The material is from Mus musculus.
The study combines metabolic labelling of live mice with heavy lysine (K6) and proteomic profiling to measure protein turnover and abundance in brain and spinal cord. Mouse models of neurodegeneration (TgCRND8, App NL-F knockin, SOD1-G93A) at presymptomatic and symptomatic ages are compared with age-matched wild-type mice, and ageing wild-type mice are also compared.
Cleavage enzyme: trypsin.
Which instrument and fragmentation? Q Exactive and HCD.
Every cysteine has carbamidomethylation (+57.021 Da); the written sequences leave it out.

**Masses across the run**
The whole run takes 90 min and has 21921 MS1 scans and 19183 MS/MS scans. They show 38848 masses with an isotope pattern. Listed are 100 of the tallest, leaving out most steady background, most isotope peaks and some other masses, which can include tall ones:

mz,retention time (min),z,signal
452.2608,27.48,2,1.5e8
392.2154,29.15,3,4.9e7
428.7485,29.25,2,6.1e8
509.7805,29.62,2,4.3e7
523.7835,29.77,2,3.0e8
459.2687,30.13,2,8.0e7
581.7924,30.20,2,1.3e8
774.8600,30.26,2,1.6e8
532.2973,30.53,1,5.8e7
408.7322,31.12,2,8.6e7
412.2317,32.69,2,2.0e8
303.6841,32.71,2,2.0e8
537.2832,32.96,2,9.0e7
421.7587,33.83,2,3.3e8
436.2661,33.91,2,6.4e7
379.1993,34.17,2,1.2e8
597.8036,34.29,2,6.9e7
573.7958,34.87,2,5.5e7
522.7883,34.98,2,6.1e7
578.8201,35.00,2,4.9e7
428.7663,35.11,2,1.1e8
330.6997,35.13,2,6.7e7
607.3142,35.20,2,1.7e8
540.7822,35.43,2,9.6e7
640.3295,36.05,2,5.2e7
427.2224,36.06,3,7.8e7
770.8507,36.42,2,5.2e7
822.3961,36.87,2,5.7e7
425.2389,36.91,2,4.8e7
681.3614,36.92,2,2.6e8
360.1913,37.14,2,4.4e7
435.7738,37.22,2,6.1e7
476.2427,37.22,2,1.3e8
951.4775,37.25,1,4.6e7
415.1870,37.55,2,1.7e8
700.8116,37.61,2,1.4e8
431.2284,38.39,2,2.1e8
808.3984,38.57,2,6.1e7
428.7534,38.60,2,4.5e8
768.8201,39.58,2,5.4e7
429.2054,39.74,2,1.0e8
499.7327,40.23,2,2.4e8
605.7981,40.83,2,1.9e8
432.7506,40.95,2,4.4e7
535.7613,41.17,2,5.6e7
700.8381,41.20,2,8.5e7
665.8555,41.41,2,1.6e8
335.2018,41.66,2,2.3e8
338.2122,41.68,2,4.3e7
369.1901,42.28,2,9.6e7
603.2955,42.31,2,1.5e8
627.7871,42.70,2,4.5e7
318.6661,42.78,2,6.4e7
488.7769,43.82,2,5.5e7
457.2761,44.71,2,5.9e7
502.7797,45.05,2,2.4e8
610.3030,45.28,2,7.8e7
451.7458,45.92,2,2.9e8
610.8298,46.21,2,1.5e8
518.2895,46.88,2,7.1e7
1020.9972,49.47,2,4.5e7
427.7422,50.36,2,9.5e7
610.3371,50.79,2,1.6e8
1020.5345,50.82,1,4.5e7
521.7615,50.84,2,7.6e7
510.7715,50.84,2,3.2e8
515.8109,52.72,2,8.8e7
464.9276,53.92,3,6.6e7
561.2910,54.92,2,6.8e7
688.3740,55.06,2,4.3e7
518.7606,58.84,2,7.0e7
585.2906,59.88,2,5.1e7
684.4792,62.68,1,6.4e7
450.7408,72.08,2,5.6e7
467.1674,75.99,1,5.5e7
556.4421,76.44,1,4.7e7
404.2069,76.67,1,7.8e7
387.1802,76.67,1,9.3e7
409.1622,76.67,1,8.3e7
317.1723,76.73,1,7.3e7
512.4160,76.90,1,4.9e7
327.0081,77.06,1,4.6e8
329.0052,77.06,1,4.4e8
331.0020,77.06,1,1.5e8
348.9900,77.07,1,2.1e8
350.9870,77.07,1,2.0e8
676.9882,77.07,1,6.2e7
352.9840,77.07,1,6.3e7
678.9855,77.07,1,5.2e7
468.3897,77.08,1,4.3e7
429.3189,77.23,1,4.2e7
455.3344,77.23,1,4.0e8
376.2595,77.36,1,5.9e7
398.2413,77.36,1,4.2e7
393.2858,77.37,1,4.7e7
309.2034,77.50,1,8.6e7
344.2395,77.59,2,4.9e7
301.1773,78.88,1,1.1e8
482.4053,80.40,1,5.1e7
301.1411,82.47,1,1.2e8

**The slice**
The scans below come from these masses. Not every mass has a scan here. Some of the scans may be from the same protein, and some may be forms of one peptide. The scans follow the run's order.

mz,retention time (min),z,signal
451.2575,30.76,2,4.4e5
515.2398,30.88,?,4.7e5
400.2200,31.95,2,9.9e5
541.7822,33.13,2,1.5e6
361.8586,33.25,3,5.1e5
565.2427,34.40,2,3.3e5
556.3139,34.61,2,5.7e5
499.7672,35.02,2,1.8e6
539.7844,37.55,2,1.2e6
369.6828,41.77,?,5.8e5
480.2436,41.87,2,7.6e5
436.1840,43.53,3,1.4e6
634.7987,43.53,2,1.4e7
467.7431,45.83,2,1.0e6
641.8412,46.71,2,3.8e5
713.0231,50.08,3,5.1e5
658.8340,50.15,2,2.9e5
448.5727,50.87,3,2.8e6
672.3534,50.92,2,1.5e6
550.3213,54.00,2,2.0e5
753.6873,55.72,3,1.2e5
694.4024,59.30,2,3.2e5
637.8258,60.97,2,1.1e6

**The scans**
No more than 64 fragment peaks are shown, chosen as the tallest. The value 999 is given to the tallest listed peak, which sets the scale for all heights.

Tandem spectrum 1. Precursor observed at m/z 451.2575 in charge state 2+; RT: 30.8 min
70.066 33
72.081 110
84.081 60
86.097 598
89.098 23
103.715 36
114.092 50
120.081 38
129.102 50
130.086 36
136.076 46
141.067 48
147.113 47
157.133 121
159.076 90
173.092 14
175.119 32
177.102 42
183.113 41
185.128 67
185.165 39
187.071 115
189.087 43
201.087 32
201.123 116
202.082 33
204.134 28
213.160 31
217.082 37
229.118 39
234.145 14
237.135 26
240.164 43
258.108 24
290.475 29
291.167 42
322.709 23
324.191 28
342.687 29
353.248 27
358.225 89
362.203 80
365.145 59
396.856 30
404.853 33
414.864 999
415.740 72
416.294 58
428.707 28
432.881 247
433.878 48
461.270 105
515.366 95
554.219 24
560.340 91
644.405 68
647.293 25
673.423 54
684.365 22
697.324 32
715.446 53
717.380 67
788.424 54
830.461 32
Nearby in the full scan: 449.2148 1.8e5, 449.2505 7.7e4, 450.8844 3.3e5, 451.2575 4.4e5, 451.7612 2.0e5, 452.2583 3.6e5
Putative IDs:
  ADAEVLRK (confidence 0.99)
From: Annexin A5 (Anxa5, P48036)
Assignments:
72.081  immonium V
84.081  immonium K-NH3
86.097  immonium L/I
129.102  y1-H2O
130.086  y1-NH3
147.113  y1
159.076  a2
187.071  b2
258.108  b3
322.709  y5^2
358.225  y6^2
415.740  y7^2
416.294  y3
515.366  y4
644.405  y5
715.446  y6
830.461  y7

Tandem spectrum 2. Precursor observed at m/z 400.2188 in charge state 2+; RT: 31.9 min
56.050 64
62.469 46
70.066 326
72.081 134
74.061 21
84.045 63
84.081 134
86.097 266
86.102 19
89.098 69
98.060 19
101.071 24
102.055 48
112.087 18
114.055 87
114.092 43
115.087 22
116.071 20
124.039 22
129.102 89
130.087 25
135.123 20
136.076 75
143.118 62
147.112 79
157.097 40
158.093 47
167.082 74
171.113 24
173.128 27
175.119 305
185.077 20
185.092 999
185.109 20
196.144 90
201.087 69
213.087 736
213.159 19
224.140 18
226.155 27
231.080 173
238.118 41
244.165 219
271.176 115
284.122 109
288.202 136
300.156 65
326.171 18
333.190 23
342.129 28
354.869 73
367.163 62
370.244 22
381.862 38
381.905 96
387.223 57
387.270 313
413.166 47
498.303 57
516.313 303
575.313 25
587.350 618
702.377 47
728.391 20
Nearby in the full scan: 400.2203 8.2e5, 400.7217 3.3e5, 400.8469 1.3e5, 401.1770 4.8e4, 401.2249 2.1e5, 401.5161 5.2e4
Putative IDs:
  (+26.02)-ADAEVLR (confidence 0.90)
From: Annexin A5 (Anxa5, P48036)
Assignments:
70.066  a1
72.081  immonium V
84.045  immonium E-H2O
86.097  immonium L/I
98.060  b1
102.055  immonium E
112.087  immonium R-NH3
158.093  y1-NH3
175.119  y1
185.092  a2
201.087  int AE
213.087  b2
213.159  int VL
271.176  y2-NH3
284.122  b3
288.202  y2
300.156  int AEV
370.244  y3-NH3
387.270  y3
413.166  b4
498.303  y4-H2O
516.313  y4
587.350  y5
702.377  y6

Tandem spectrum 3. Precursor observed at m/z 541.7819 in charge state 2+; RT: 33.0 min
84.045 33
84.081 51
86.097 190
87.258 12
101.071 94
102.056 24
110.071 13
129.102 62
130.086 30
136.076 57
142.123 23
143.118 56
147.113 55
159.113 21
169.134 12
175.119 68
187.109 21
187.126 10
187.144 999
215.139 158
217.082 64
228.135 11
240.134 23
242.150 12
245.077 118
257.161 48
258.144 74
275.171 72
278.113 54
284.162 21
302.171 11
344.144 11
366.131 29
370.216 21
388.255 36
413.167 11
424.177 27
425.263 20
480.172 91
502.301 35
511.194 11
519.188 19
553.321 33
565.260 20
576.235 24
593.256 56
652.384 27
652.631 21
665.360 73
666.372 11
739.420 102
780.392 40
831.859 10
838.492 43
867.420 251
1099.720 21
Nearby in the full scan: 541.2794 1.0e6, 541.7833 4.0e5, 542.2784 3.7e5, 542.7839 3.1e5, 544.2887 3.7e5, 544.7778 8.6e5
Putative IDs:
  DEVSVQHIR (confidence 0.95)
From: Tetratricopeptide repeat protein 19, mitochondrial (Ttc19, Q8CC21)
Assignments:
84.045  immonium E-H2O
86.097  immonium L/I
101.071  immonium Q
102.056  immonium E
110.071  immonium H
175.119  y1
217.082  a2
245.077  b2
344.144  b3
370.216  y6^2
413.167  b4-H2O
425.263  y3
553.321  y4
652.384  y5
739.420  y6
838.492  y7

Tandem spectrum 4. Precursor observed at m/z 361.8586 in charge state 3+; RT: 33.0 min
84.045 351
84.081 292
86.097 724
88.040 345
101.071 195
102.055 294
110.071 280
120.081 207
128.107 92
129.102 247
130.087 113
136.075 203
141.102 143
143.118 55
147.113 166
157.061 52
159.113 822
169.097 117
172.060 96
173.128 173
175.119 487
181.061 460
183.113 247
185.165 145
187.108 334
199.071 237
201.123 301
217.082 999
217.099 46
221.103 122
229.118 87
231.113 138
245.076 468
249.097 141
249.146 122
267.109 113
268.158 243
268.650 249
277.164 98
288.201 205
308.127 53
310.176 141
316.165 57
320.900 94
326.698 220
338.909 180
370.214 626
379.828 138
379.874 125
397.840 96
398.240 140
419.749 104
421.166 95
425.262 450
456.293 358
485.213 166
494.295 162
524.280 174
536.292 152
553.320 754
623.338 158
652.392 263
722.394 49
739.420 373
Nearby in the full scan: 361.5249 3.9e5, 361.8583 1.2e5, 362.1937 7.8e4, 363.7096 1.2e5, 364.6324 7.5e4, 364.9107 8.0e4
Putative IDs:
  DEVSVQHIR isolated at M+1 (confidence 0.99)
From: Tetratricopeptide repeat protein 19, mitochondrial (Ttc19, Q8CC21)
Assignments:
84.045  immonium E-H2O
86.097  immonium L/I
88.040  a1
101.071  immonium Q
102.055  immonium E
110.071  immonium H
159.113  int VS-CO
169.097  int VS-H2O
175.119  y1
187.108  int VS
201.123  int EV-CO
217.082  a2
229.118  int EV
245.076  b2
268.650  y4-NH3^2
277.164  y4^2
288.201  y2
326.698  y5^2
370.214  y6^2
419.749  y7^2
425.262  y3
536.292  y4-NH3
553.320  y4
652.392  y5
722.394  y6-NH3
739.420  y6

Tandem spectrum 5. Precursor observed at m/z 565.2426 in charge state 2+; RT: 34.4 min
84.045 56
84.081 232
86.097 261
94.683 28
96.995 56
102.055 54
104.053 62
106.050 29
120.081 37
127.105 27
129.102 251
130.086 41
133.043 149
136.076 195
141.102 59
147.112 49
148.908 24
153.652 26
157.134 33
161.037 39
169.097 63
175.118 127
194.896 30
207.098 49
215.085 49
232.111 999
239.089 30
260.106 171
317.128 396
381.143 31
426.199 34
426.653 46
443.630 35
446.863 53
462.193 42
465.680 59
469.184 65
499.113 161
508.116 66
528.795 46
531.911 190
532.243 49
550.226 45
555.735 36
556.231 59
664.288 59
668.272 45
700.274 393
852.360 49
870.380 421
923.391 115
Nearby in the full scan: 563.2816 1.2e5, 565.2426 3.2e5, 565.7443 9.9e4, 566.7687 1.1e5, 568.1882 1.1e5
Putative IDs:
  CVGLPSATDTS and a sodium ion in place of a proton (+21.982 Da), position not fixed by the fragments (confidence 0.90)
From: Thioredoxin-related transmembrane protein 1 (Tmx1, Q8VBT0)
Assignments:
86.097  immonium L/I
106.050  y1
133.043  a1
207.098  y2
232.111  a2
260.106  b2
317.128  b3
700.274  y7
870.380  y9
923.391  b9

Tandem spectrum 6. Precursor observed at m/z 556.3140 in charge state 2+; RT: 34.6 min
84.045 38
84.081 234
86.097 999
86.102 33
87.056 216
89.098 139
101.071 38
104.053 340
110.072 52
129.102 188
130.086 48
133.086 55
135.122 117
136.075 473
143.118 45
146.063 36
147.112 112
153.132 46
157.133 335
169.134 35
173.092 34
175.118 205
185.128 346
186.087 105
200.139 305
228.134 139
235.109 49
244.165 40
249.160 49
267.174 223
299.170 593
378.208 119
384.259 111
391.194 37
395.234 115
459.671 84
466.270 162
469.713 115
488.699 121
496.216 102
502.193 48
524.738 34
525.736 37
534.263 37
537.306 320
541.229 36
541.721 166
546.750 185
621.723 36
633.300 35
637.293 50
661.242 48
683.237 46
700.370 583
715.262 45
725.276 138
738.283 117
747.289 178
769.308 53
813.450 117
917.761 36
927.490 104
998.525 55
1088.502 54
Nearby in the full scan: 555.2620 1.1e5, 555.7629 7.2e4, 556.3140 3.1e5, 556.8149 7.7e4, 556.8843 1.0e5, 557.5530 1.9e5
Putative IDs:
  LANIYAAQNK(+6.02) (confidence 0.99)
From: Tetratricopeptide repeat protein 19, mitochondrial (Ttc19, Q8CC21)
Assignments:
84.045  immonium Q-NH3
86.097  immonium L/I
87.056  immonium N
101.071  immonium Q
135.122  y1-H2O
136.075  immonium Y
153.132  y1
157.133  a2
185.128  b2
186.087  int AN
200.139  int NI-CO
228.134  int NI
235.109  int YA
267.174  y2
299.170  b3
378.208  y3-NH3
391.194  int NIY
395.234  y3
466.270  y4
537.306  y5
700.370  y6
813.450  y7
927.490  y8
998.525  y9

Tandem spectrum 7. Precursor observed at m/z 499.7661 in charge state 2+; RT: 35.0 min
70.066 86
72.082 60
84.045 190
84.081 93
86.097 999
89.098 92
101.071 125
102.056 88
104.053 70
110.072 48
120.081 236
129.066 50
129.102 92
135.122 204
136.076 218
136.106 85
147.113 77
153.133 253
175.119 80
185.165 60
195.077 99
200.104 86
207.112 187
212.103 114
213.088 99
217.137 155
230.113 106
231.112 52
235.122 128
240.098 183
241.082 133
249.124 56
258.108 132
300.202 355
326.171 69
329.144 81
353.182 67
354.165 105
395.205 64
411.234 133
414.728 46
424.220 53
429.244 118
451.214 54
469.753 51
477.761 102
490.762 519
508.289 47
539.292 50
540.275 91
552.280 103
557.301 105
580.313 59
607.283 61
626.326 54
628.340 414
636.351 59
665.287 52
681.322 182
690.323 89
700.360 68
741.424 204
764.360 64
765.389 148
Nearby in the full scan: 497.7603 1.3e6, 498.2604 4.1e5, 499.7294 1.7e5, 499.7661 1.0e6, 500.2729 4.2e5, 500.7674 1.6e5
Putative IDs:
  QEIAQEFK(+6.02) (confidence 0.99)
From: Annexin A5 (Anxa5, P48036)
Assignments:
84.045  immonium E-H2O
86.097  immonium L/I
101.071  a1
102.056  immonium E
120.081  immonium F
135.122  y1-H2O
136.106  y1-NH3
153.133  y1
200.104  int AQ
230.113  a2
240.098  b2-H2O
241.082  b2-NH3
258.108  b2
300.202  y2
329.144  int AQE
353.182  b3-H2O
354.165  b3-NH3
411.234  y3-H2O
424.220  b4-H2O
429.244  y3
490.762  p-H2O^2
539.292  y4-H2O
540.275  y4-NH3
552.280  b5-H2O
557.301  y4
628.340  y5
681.322  b6-H2O
741.424  y6

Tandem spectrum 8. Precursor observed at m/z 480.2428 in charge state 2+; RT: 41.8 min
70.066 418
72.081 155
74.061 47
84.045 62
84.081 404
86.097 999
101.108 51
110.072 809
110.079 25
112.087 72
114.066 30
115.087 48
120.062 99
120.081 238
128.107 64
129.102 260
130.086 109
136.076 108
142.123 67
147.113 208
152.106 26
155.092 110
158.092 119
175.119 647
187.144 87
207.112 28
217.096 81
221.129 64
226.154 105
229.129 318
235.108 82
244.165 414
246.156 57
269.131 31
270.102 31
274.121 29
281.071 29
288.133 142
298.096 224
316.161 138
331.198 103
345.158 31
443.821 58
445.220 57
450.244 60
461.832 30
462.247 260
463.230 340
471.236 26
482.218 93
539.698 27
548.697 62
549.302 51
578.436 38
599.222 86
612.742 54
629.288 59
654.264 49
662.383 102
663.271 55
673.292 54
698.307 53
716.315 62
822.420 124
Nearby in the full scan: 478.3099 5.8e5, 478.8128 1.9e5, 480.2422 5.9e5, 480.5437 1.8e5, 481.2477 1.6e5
Putative IDs:
  HCLAFSPK (confidence 0.99)
From: Protein shisa-4 (Shisa4, Q8CA71)
Assignments:
70.066  immonium P
84.081  immonium K-NH3
86.097  immonium L/I
101.108  immonium K
110.072  immonium H
120.081  immonium F
129.102  y1-H2O
130.086  y1-NH3
147.113  y1
207.112  int FS-CO
217.096  int FS-H2O
226.154  y2-H2O
235.108  int FS
244.165  y2
270.102  a2
274.121  int CL
298.096  b2
331.198  y3
345.158  int CLA
471.236  p-H2O^2
482.218  b4
549.302  y5
629.288  b5
662.383  y6
698.307  b6-H2O
716.315  b6
822.420  y7

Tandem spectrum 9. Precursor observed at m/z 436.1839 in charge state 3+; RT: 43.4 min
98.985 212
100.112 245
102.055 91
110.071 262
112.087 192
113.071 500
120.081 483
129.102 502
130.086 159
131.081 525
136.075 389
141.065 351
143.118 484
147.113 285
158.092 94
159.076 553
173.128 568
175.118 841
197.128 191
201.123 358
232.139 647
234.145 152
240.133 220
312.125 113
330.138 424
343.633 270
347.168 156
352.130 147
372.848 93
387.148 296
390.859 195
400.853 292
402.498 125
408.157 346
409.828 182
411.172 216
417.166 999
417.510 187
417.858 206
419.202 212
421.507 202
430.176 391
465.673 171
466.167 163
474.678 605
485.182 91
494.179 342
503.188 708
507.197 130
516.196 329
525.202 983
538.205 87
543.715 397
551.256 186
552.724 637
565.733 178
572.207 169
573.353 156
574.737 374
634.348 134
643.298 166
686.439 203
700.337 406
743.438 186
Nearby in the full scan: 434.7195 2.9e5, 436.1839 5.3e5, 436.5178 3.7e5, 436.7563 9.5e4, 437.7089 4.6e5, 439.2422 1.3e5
Putative IDs: no confident match

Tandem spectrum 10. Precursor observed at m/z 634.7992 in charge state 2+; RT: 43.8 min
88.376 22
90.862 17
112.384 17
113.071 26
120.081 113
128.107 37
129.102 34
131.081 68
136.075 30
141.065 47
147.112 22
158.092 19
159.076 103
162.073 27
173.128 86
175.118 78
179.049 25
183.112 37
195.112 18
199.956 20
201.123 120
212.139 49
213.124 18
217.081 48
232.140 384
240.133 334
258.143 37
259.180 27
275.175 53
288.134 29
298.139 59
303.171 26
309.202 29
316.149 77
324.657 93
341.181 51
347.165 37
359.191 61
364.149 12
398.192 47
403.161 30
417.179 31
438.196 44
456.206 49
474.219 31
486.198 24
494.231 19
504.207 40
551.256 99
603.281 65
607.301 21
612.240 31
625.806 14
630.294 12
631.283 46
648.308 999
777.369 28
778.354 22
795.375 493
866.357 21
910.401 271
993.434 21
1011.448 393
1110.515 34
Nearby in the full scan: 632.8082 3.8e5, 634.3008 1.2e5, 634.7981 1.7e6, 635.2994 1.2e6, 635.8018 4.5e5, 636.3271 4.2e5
Putative IDs:
  GTVTDFPGFDGR (confidence 0.99)
From: Annexin A5 (Anxa5, P48036)
Assignments:
120.081  immonium F
131.081  a2
141.065  b2-H2O
158.092  y1-NH3
159.076  b2
173.128  int TV-CO
175.118  y1
183.112  int TV-H2O
201.123  int TV
217.081  int TD
232.140  y2
240.133  b3-H2O
258.143  b3
298.139  int VTD-H2O
316.149  int VTD
324.657  y6^2
341.181  b4-H2O
347.165  y3
359.191  b4
364.149  int TDF
398.192  y7^2
456.206  b5-H2O
474.219  b5
494.231  y4
551.256  y5
630.294  y6-H2O
631.283  y6-NH3
648.308  y6
777.369  y7-H2O
778.354  y7-NH3
795.375  y7
910.401  y8
993.434  y9-H2O
1011.448  y9
1110.515  y10

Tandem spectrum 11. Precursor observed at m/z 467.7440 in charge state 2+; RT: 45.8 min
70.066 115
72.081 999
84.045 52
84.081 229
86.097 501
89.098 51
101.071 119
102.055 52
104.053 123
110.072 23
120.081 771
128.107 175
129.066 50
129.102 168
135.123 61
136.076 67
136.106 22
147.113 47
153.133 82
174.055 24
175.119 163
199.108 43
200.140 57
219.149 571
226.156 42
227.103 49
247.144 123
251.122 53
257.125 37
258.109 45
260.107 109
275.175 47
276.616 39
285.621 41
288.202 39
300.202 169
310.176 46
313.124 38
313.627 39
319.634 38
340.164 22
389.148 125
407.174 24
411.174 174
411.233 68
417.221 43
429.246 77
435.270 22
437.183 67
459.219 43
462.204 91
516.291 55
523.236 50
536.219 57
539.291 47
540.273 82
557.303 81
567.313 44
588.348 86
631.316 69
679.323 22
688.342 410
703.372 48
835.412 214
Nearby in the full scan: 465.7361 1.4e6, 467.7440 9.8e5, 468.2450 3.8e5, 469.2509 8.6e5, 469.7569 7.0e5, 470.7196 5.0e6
Putative IDs:
  VFMQEFK(+6.02) (confidence 0.99)
From: Actin-related protein 2/3 complex subunit 2 (Arpc2, Q9CVB6)
Assignments:
72.081  immonium V
84.045  immonium E-H2O
101.071  immonium Q
102.055  immonium E
104.053  immonium M
120.081  immonium F
135.123  y1-H2O
136.106  y1-NH3
153.133  y1
219.149  a2
247.144  b2
258.109  int QE
260.107  int MQ
300.202  y2
389.148  int MQE
407.174  int FMQ
411.233  y3-H2O
429.246  y3
536.219  int FMQE
539.291  y4-H2O
540.273  y4-NH3
557.303  y4
688.342  y5
835.412  y6

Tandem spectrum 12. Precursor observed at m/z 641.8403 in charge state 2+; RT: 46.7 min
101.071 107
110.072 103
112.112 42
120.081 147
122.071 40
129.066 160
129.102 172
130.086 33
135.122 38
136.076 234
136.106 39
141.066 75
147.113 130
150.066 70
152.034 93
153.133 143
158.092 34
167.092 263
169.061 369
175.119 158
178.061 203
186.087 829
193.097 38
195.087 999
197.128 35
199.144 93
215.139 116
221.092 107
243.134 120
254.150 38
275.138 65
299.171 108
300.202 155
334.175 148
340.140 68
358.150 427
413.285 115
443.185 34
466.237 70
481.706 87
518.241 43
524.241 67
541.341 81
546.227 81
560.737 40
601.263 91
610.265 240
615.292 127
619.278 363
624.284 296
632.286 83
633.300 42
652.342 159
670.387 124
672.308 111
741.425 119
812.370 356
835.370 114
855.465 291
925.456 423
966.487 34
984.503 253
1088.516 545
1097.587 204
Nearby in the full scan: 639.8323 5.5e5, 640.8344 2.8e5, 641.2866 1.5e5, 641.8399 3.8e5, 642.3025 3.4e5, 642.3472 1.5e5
Putative IDs:
  GQLENAEQLFK(+6.02) (confidence 0.99)
From: Tetratricopeptide repeat protein 19, mitochondrial (Ttc19, Q8CC21)
Assignments:
101.071  immonium Q
120.081  immonium F
135.122  y1-H2O
136.106  y1-NH3
153.133  y1
158.092  a2
169.061  b2-NH3
186.087  b2
299.171  b3
300.202  y2
413.285  y3
443.185  int NAEQ
524.241  b5-H2O
541.341  y4
670.387  y5
741.425  y6
855.465  y7
966.487  y8-H2O
984.503  y8
1097.587  y9

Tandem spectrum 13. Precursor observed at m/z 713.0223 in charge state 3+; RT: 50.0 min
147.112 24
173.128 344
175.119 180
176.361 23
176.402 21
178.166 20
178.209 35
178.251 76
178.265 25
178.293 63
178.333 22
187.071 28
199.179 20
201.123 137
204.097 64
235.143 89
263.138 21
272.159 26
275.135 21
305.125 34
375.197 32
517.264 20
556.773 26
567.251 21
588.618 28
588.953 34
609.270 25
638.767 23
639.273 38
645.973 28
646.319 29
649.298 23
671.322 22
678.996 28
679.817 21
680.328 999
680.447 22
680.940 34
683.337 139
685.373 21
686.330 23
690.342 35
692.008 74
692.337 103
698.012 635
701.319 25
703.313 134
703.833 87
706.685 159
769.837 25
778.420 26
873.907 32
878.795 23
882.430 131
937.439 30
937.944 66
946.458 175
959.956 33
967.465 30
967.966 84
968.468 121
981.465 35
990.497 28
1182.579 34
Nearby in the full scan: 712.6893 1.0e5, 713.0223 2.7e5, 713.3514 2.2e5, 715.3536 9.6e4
Putative IDs: no peptide assigned

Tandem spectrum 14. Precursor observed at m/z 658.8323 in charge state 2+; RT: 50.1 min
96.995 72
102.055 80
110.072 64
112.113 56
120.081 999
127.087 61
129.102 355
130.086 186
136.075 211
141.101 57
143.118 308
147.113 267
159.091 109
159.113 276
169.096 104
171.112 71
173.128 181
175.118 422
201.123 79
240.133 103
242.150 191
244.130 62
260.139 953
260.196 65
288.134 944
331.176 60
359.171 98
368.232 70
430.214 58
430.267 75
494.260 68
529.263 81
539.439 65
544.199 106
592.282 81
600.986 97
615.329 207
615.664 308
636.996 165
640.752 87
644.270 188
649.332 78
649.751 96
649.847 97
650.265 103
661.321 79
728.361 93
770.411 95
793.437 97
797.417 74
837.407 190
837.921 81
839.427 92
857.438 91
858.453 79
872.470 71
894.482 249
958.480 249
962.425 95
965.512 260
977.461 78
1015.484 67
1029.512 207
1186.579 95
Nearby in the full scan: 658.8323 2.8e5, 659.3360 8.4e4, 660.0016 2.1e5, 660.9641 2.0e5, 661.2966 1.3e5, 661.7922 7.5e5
Putative IDs:
  (+26.02)-NFATSLYSM(+15.99)IK (confidence 0.85)
  none of these (confidence 0.15)
From: Annexin A5 (Anxa5, P48036)
Assignments:
120.081  immonium F
129.102  y1-H2O
130.086  y1-NH3
136.075  immonium Y
147.113  y1
173.128  int SL-CO
201.123  int SL
260.139  a2
260.196  y2
288.134  b2
331.176  a3
359.171  b3
430.267  y4-CH4SO
494.260  y4
770.411  y6
839.427  y7-H2O
857.438  y7
958.480  y8
1029.512  y9

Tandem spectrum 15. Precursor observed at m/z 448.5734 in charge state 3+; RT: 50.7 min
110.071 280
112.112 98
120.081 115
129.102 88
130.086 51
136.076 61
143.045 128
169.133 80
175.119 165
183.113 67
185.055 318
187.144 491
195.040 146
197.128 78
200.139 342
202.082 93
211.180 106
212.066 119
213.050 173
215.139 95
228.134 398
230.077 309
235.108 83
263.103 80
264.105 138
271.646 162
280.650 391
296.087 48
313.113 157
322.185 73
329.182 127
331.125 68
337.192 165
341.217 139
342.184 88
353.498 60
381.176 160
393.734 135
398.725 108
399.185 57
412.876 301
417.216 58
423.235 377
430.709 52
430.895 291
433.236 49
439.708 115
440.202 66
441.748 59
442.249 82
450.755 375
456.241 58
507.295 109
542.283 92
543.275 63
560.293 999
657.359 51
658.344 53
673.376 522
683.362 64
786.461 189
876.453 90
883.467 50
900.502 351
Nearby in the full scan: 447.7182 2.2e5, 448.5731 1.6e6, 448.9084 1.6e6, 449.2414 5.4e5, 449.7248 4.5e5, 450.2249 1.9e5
Putative IDs:
  DNTINLIHTFR (confidence 0.99)
From: Actin-related protein 2/3 complex subunit 2 (Arpc2, Q9CVB6)
Assignments:
110.071  immonium H
120.081  immonium F
175.119  y1
187.144  int TI-CO
197.128  int TI-H2O
200.139  int IN-CO
202.082  a2
212.066  b2-H2O
213.050  b2-NH3
215.139  int TI
228.134  int IN
230.077  b2
271.646  y4-H2O^2
280.650  y4^2
313.113  b3-H2O
322.185  y2
329.182  int NTI
331.125  b3
337.192  y5^2
341.217  int INL
393.734  y6^2
423.235  y3
441.748  y7-H2O^2
450.755  y7^2
507.295  y8^2
542.283  y4-H2O
560.293  y4
673.376  y5
786.461  y6
900.502  y7

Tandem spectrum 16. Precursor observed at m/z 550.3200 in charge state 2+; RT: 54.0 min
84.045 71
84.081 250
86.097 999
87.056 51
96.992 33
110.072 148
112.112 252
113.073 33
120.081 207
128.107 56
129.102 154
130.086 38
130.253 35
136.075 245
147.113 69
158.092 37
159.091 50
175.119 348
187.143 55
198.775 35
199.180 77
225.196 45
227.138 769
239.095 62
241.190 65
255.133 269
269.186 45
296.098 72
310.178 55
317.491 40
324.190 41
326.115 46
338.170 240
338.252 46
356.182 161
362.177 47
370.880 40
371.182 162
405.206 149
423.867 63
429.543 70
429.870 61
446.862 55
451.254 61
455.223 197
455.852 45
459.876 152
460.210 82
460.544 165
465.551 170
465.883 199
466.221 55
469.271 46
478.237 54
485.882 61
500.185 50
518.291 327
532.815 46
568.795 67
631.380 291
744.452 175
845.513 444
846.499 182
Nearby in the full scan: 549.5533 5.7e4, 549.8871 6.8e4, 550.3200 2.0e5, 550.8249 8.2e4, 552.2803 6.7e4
Putative IDs:
  (+26.02)-DLTLLITER (confidence 0.85)
  none of these (confidence 0.15)
From: Protein shisa-4 (Shisa4, Q8CA71)
Assignments:
84.045  immonium E-H2O
86.097  immonium L/I
158.092  y1-NH3
175.119  y1
227.138  a2
255.133  b2
338.170  b3-H2O
356.182  b3
405.206  y3
451.254  b4-H2O
469.271  b4
518.291  y4
631.380  y5
744.452  y6
845.513  y7

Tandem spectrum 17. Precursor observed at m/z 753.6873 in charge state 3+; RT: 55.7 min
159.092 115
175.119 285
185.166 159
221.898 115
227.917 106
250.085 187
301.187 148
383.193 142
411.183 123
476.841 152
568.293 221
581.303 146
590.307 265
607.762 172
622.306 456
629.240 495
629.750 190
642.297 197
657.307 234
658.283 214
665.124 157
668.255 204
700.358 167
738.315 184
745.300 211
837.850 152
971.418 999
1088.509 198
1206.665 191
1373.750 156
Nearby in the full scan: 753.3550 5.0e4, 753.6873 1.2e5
Putative IDs: no peptide assigned

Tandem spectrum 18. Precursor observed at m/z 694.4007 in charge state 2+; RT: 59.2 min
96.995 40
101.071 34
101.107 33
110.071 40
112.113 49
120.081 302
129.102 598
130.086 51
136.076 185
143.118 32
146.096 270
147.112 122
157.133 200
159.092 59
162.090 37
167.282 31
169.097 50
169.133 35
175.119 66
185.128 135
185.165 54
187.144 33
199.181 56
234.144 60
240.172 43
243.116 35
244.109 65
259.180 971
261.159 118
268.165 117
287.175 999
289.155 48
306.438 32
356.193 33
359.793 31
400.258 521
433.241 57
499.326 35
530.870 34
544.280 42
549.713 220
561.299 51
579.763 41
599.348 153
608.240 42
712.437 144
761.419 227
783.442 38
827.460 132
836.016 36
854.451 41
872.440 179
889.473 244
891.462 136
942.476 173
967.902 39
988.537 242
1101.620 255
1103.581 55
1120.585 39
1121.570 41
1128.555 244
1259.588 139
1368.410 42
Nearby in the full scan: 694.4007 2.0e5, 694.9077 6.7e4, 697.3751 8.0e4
Putative IDs:
  (+26.02)-LFLVQTVQQASK (confidence 0.85)
  none of these (confidence 0.15)
From: Latexin (Lxn, P70202)
Assignments:
101.071  immonium Q
101.107  immonium K
112.113  a1
120.081  immonium F
129.102  y1-H2O
130.086  y1-NH3
147.112  y1
234.144  y2
259.180  a2
261.159  int FL
287.175  b2
356.193  int VQQ
400.258  b3
433.241  y4
499.326  b4
544.280  y5-NH3
561.299  y5
761.419  y7
872.440  y8-NH3
889.473  y8
988.537  y9
1101.620  y10

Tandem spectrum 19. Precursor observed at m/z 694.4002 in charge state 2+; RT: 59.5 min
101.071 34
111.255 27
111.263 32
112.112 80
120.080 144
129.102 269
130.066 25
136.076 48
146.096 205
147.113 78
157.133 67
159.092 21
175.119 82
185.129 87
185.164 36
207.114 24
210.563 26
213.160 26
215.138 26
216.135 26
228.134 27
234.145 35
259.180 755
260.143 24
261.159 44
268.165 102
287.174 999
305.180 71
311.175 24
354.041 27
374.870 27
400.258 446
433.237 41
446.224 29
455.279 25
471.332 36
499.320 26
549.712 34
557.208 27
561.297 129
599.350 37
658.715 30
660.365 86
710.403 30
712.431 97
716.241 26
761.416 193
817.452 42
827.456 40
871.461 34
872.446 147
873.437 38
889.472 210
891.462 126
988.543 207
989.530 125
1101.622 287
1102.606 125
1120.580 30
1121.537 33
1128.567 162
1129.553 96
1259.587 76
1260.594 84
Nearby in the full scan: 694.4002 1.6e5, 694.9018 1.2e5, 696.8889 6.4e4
The same precursor as scan 18 and at about the same time. The peaks in common include that scan's y1, y2, y4, y5, y7, y8, y9 and y10.
Putative IDs:
  (+26.02)-LFLVQTVQQASK (confidence 0.85)
  none of these (confidence 0.15)
From: Latexin (Lxn, P70202)
Assignments:
101.071  immonium Q
112.112  a1
120.080  immonium F
129.102  y1-H2O
147.113  y1
185.164  int LV-CO
213.160  int LV
216.135  y2-H2O
228.134  int VQ
234.145  y2
259.180  a2
261.159  int FL
287.174  b2
305.180  y3
400.258  b3
433.237  y4
471.332  a4
499.320  b4
561.297  y5
660.365  y6
761.416  y7
871.461  y8-H2O
872.446  y8-NH3
889.472  y8
988.543  y9
1101.622  y10

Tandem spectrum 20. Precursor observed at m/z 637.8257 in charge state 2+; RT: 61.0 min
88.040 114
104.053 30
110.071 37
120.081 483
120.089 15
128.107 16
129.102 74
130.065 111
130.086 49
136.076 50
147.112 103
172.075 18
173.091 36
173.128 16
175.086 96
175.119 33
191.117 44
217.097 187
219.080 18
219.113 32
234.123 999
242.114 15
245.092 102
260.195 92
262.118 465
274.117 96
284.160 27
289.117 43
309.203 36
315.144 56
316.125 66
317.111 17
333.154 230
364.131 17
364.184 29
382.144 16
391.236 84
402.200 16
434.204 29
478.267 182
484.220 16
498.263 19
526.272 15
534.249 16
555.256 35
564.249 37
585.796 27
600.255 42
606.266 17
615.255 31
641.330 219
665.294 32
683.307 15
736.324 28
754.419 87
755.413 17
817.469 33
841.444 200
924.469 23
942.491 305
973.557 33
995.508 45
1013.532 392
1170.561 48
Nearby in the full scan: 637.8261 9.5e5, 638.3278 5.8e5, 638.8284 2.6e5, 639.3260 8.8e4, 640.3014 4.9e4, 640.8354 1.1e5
Putative IDs:
  NFATSLYSMIK (confidence 0.99)
From: Annexin A5 (Anxa5, P48036)
Assignments:
104.053  immonium M
120.081  immonium F
129.102  y1-H2O
130.086  y1-NH3
136.076  immonium Y
147.112  y1
173.091  int AT
191.117  int FA-CO
219.080  int SM
219.113  int FA
234.123  a2
245.092  b2-NH3
260.195  y2
262.118  b2
315.144  b3-H2O
316.125  b3-NH3
333.154  b3
364.131  int YSM-H2O
364.184  int SLY
382.144  int YSM
391.236  y3
434.204  b4
478.267  y4
498.263  y9-H2O^2
641.330  y5
754.419  y6
841.444  y7
942.491  y8
1013.532  y9

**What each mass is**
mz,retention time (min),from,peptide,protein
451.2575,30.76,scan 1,ADAEVLRK,Anxa5
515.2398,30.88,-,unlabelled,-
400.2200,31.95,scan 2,(+26.02)-ADAEVLR,Anxa5
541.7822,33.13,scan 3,DEVSVQHIR,Ttc19
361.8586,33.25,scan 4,DEVSVQHIR isolated at M+1,Ttc19
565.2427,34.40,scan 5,CVGLPSATDTS + a sodium ion in place of a proton (+21.982 Da) (site open),Tmx1
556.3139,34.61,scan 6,LANIYAAQNK(+6.02),Ttc19
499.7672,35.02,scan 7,QEIAQEFK(+6.02),Anxa5
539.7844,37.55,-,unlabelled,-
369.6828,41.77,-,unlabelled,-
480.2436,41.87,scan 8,HCLAFSPK,Shisa4
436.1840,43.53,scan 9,unlabelled,-
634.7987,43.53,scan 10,GTVTDFPGFDGR,Anxa5
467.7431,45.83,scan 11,VFMQEFK(+6.02),Arpc2
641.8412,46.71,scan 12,GQLENAEQLFK(+6.02),Ttc19
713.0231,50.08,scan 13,unlabelled,-
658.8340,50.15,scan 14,(+26.02)-NFATSLYSM(+15.99)IK,Anxa5
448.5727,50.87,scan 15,DNTINLIHTFR,Arpc2
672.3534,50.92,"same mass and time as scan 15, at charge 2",DNTINLIHTFR,Arpc2
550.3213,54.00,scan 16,(+26.02)-DLTLLITER,Shisa4
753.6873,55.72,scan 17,unlabelled,-
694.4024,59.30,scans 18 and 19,(+26.02)-LFLVQTVQQASK,Lxn
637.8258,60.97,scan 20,NFATSLYSMIK,Anxa5

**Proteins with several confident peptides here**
- Scans 1, 2, 7, 10, 14 and 20: 5 peptides of Annexin A5 (Anxa5, P48036). These scans cover residues 5-24, 49-56 and 289-299 of its 319 residues.
- Scans 3, 4, 6 and 12: 3 peptides of Tetratricopeptide repeat protein 19, mitochondrial (Ttc19, Q8CC21). These scans cover residues 141-151, 176-185 and 343-351 of its 365 residues.
- Scans 8 and 16: 2 peptides of Protein shisa-4 (Shisa4, Q8CA71). These scans cover residues 65-73 and 77-84 of its 197 residues.
- Scans 11 and 15: 2 peptides of Actin-related protein 2/3 complex subunit 2 (Arpc2, Q9CVB6). These scans cover residues 180-186 and 238-248 of its 300 residues.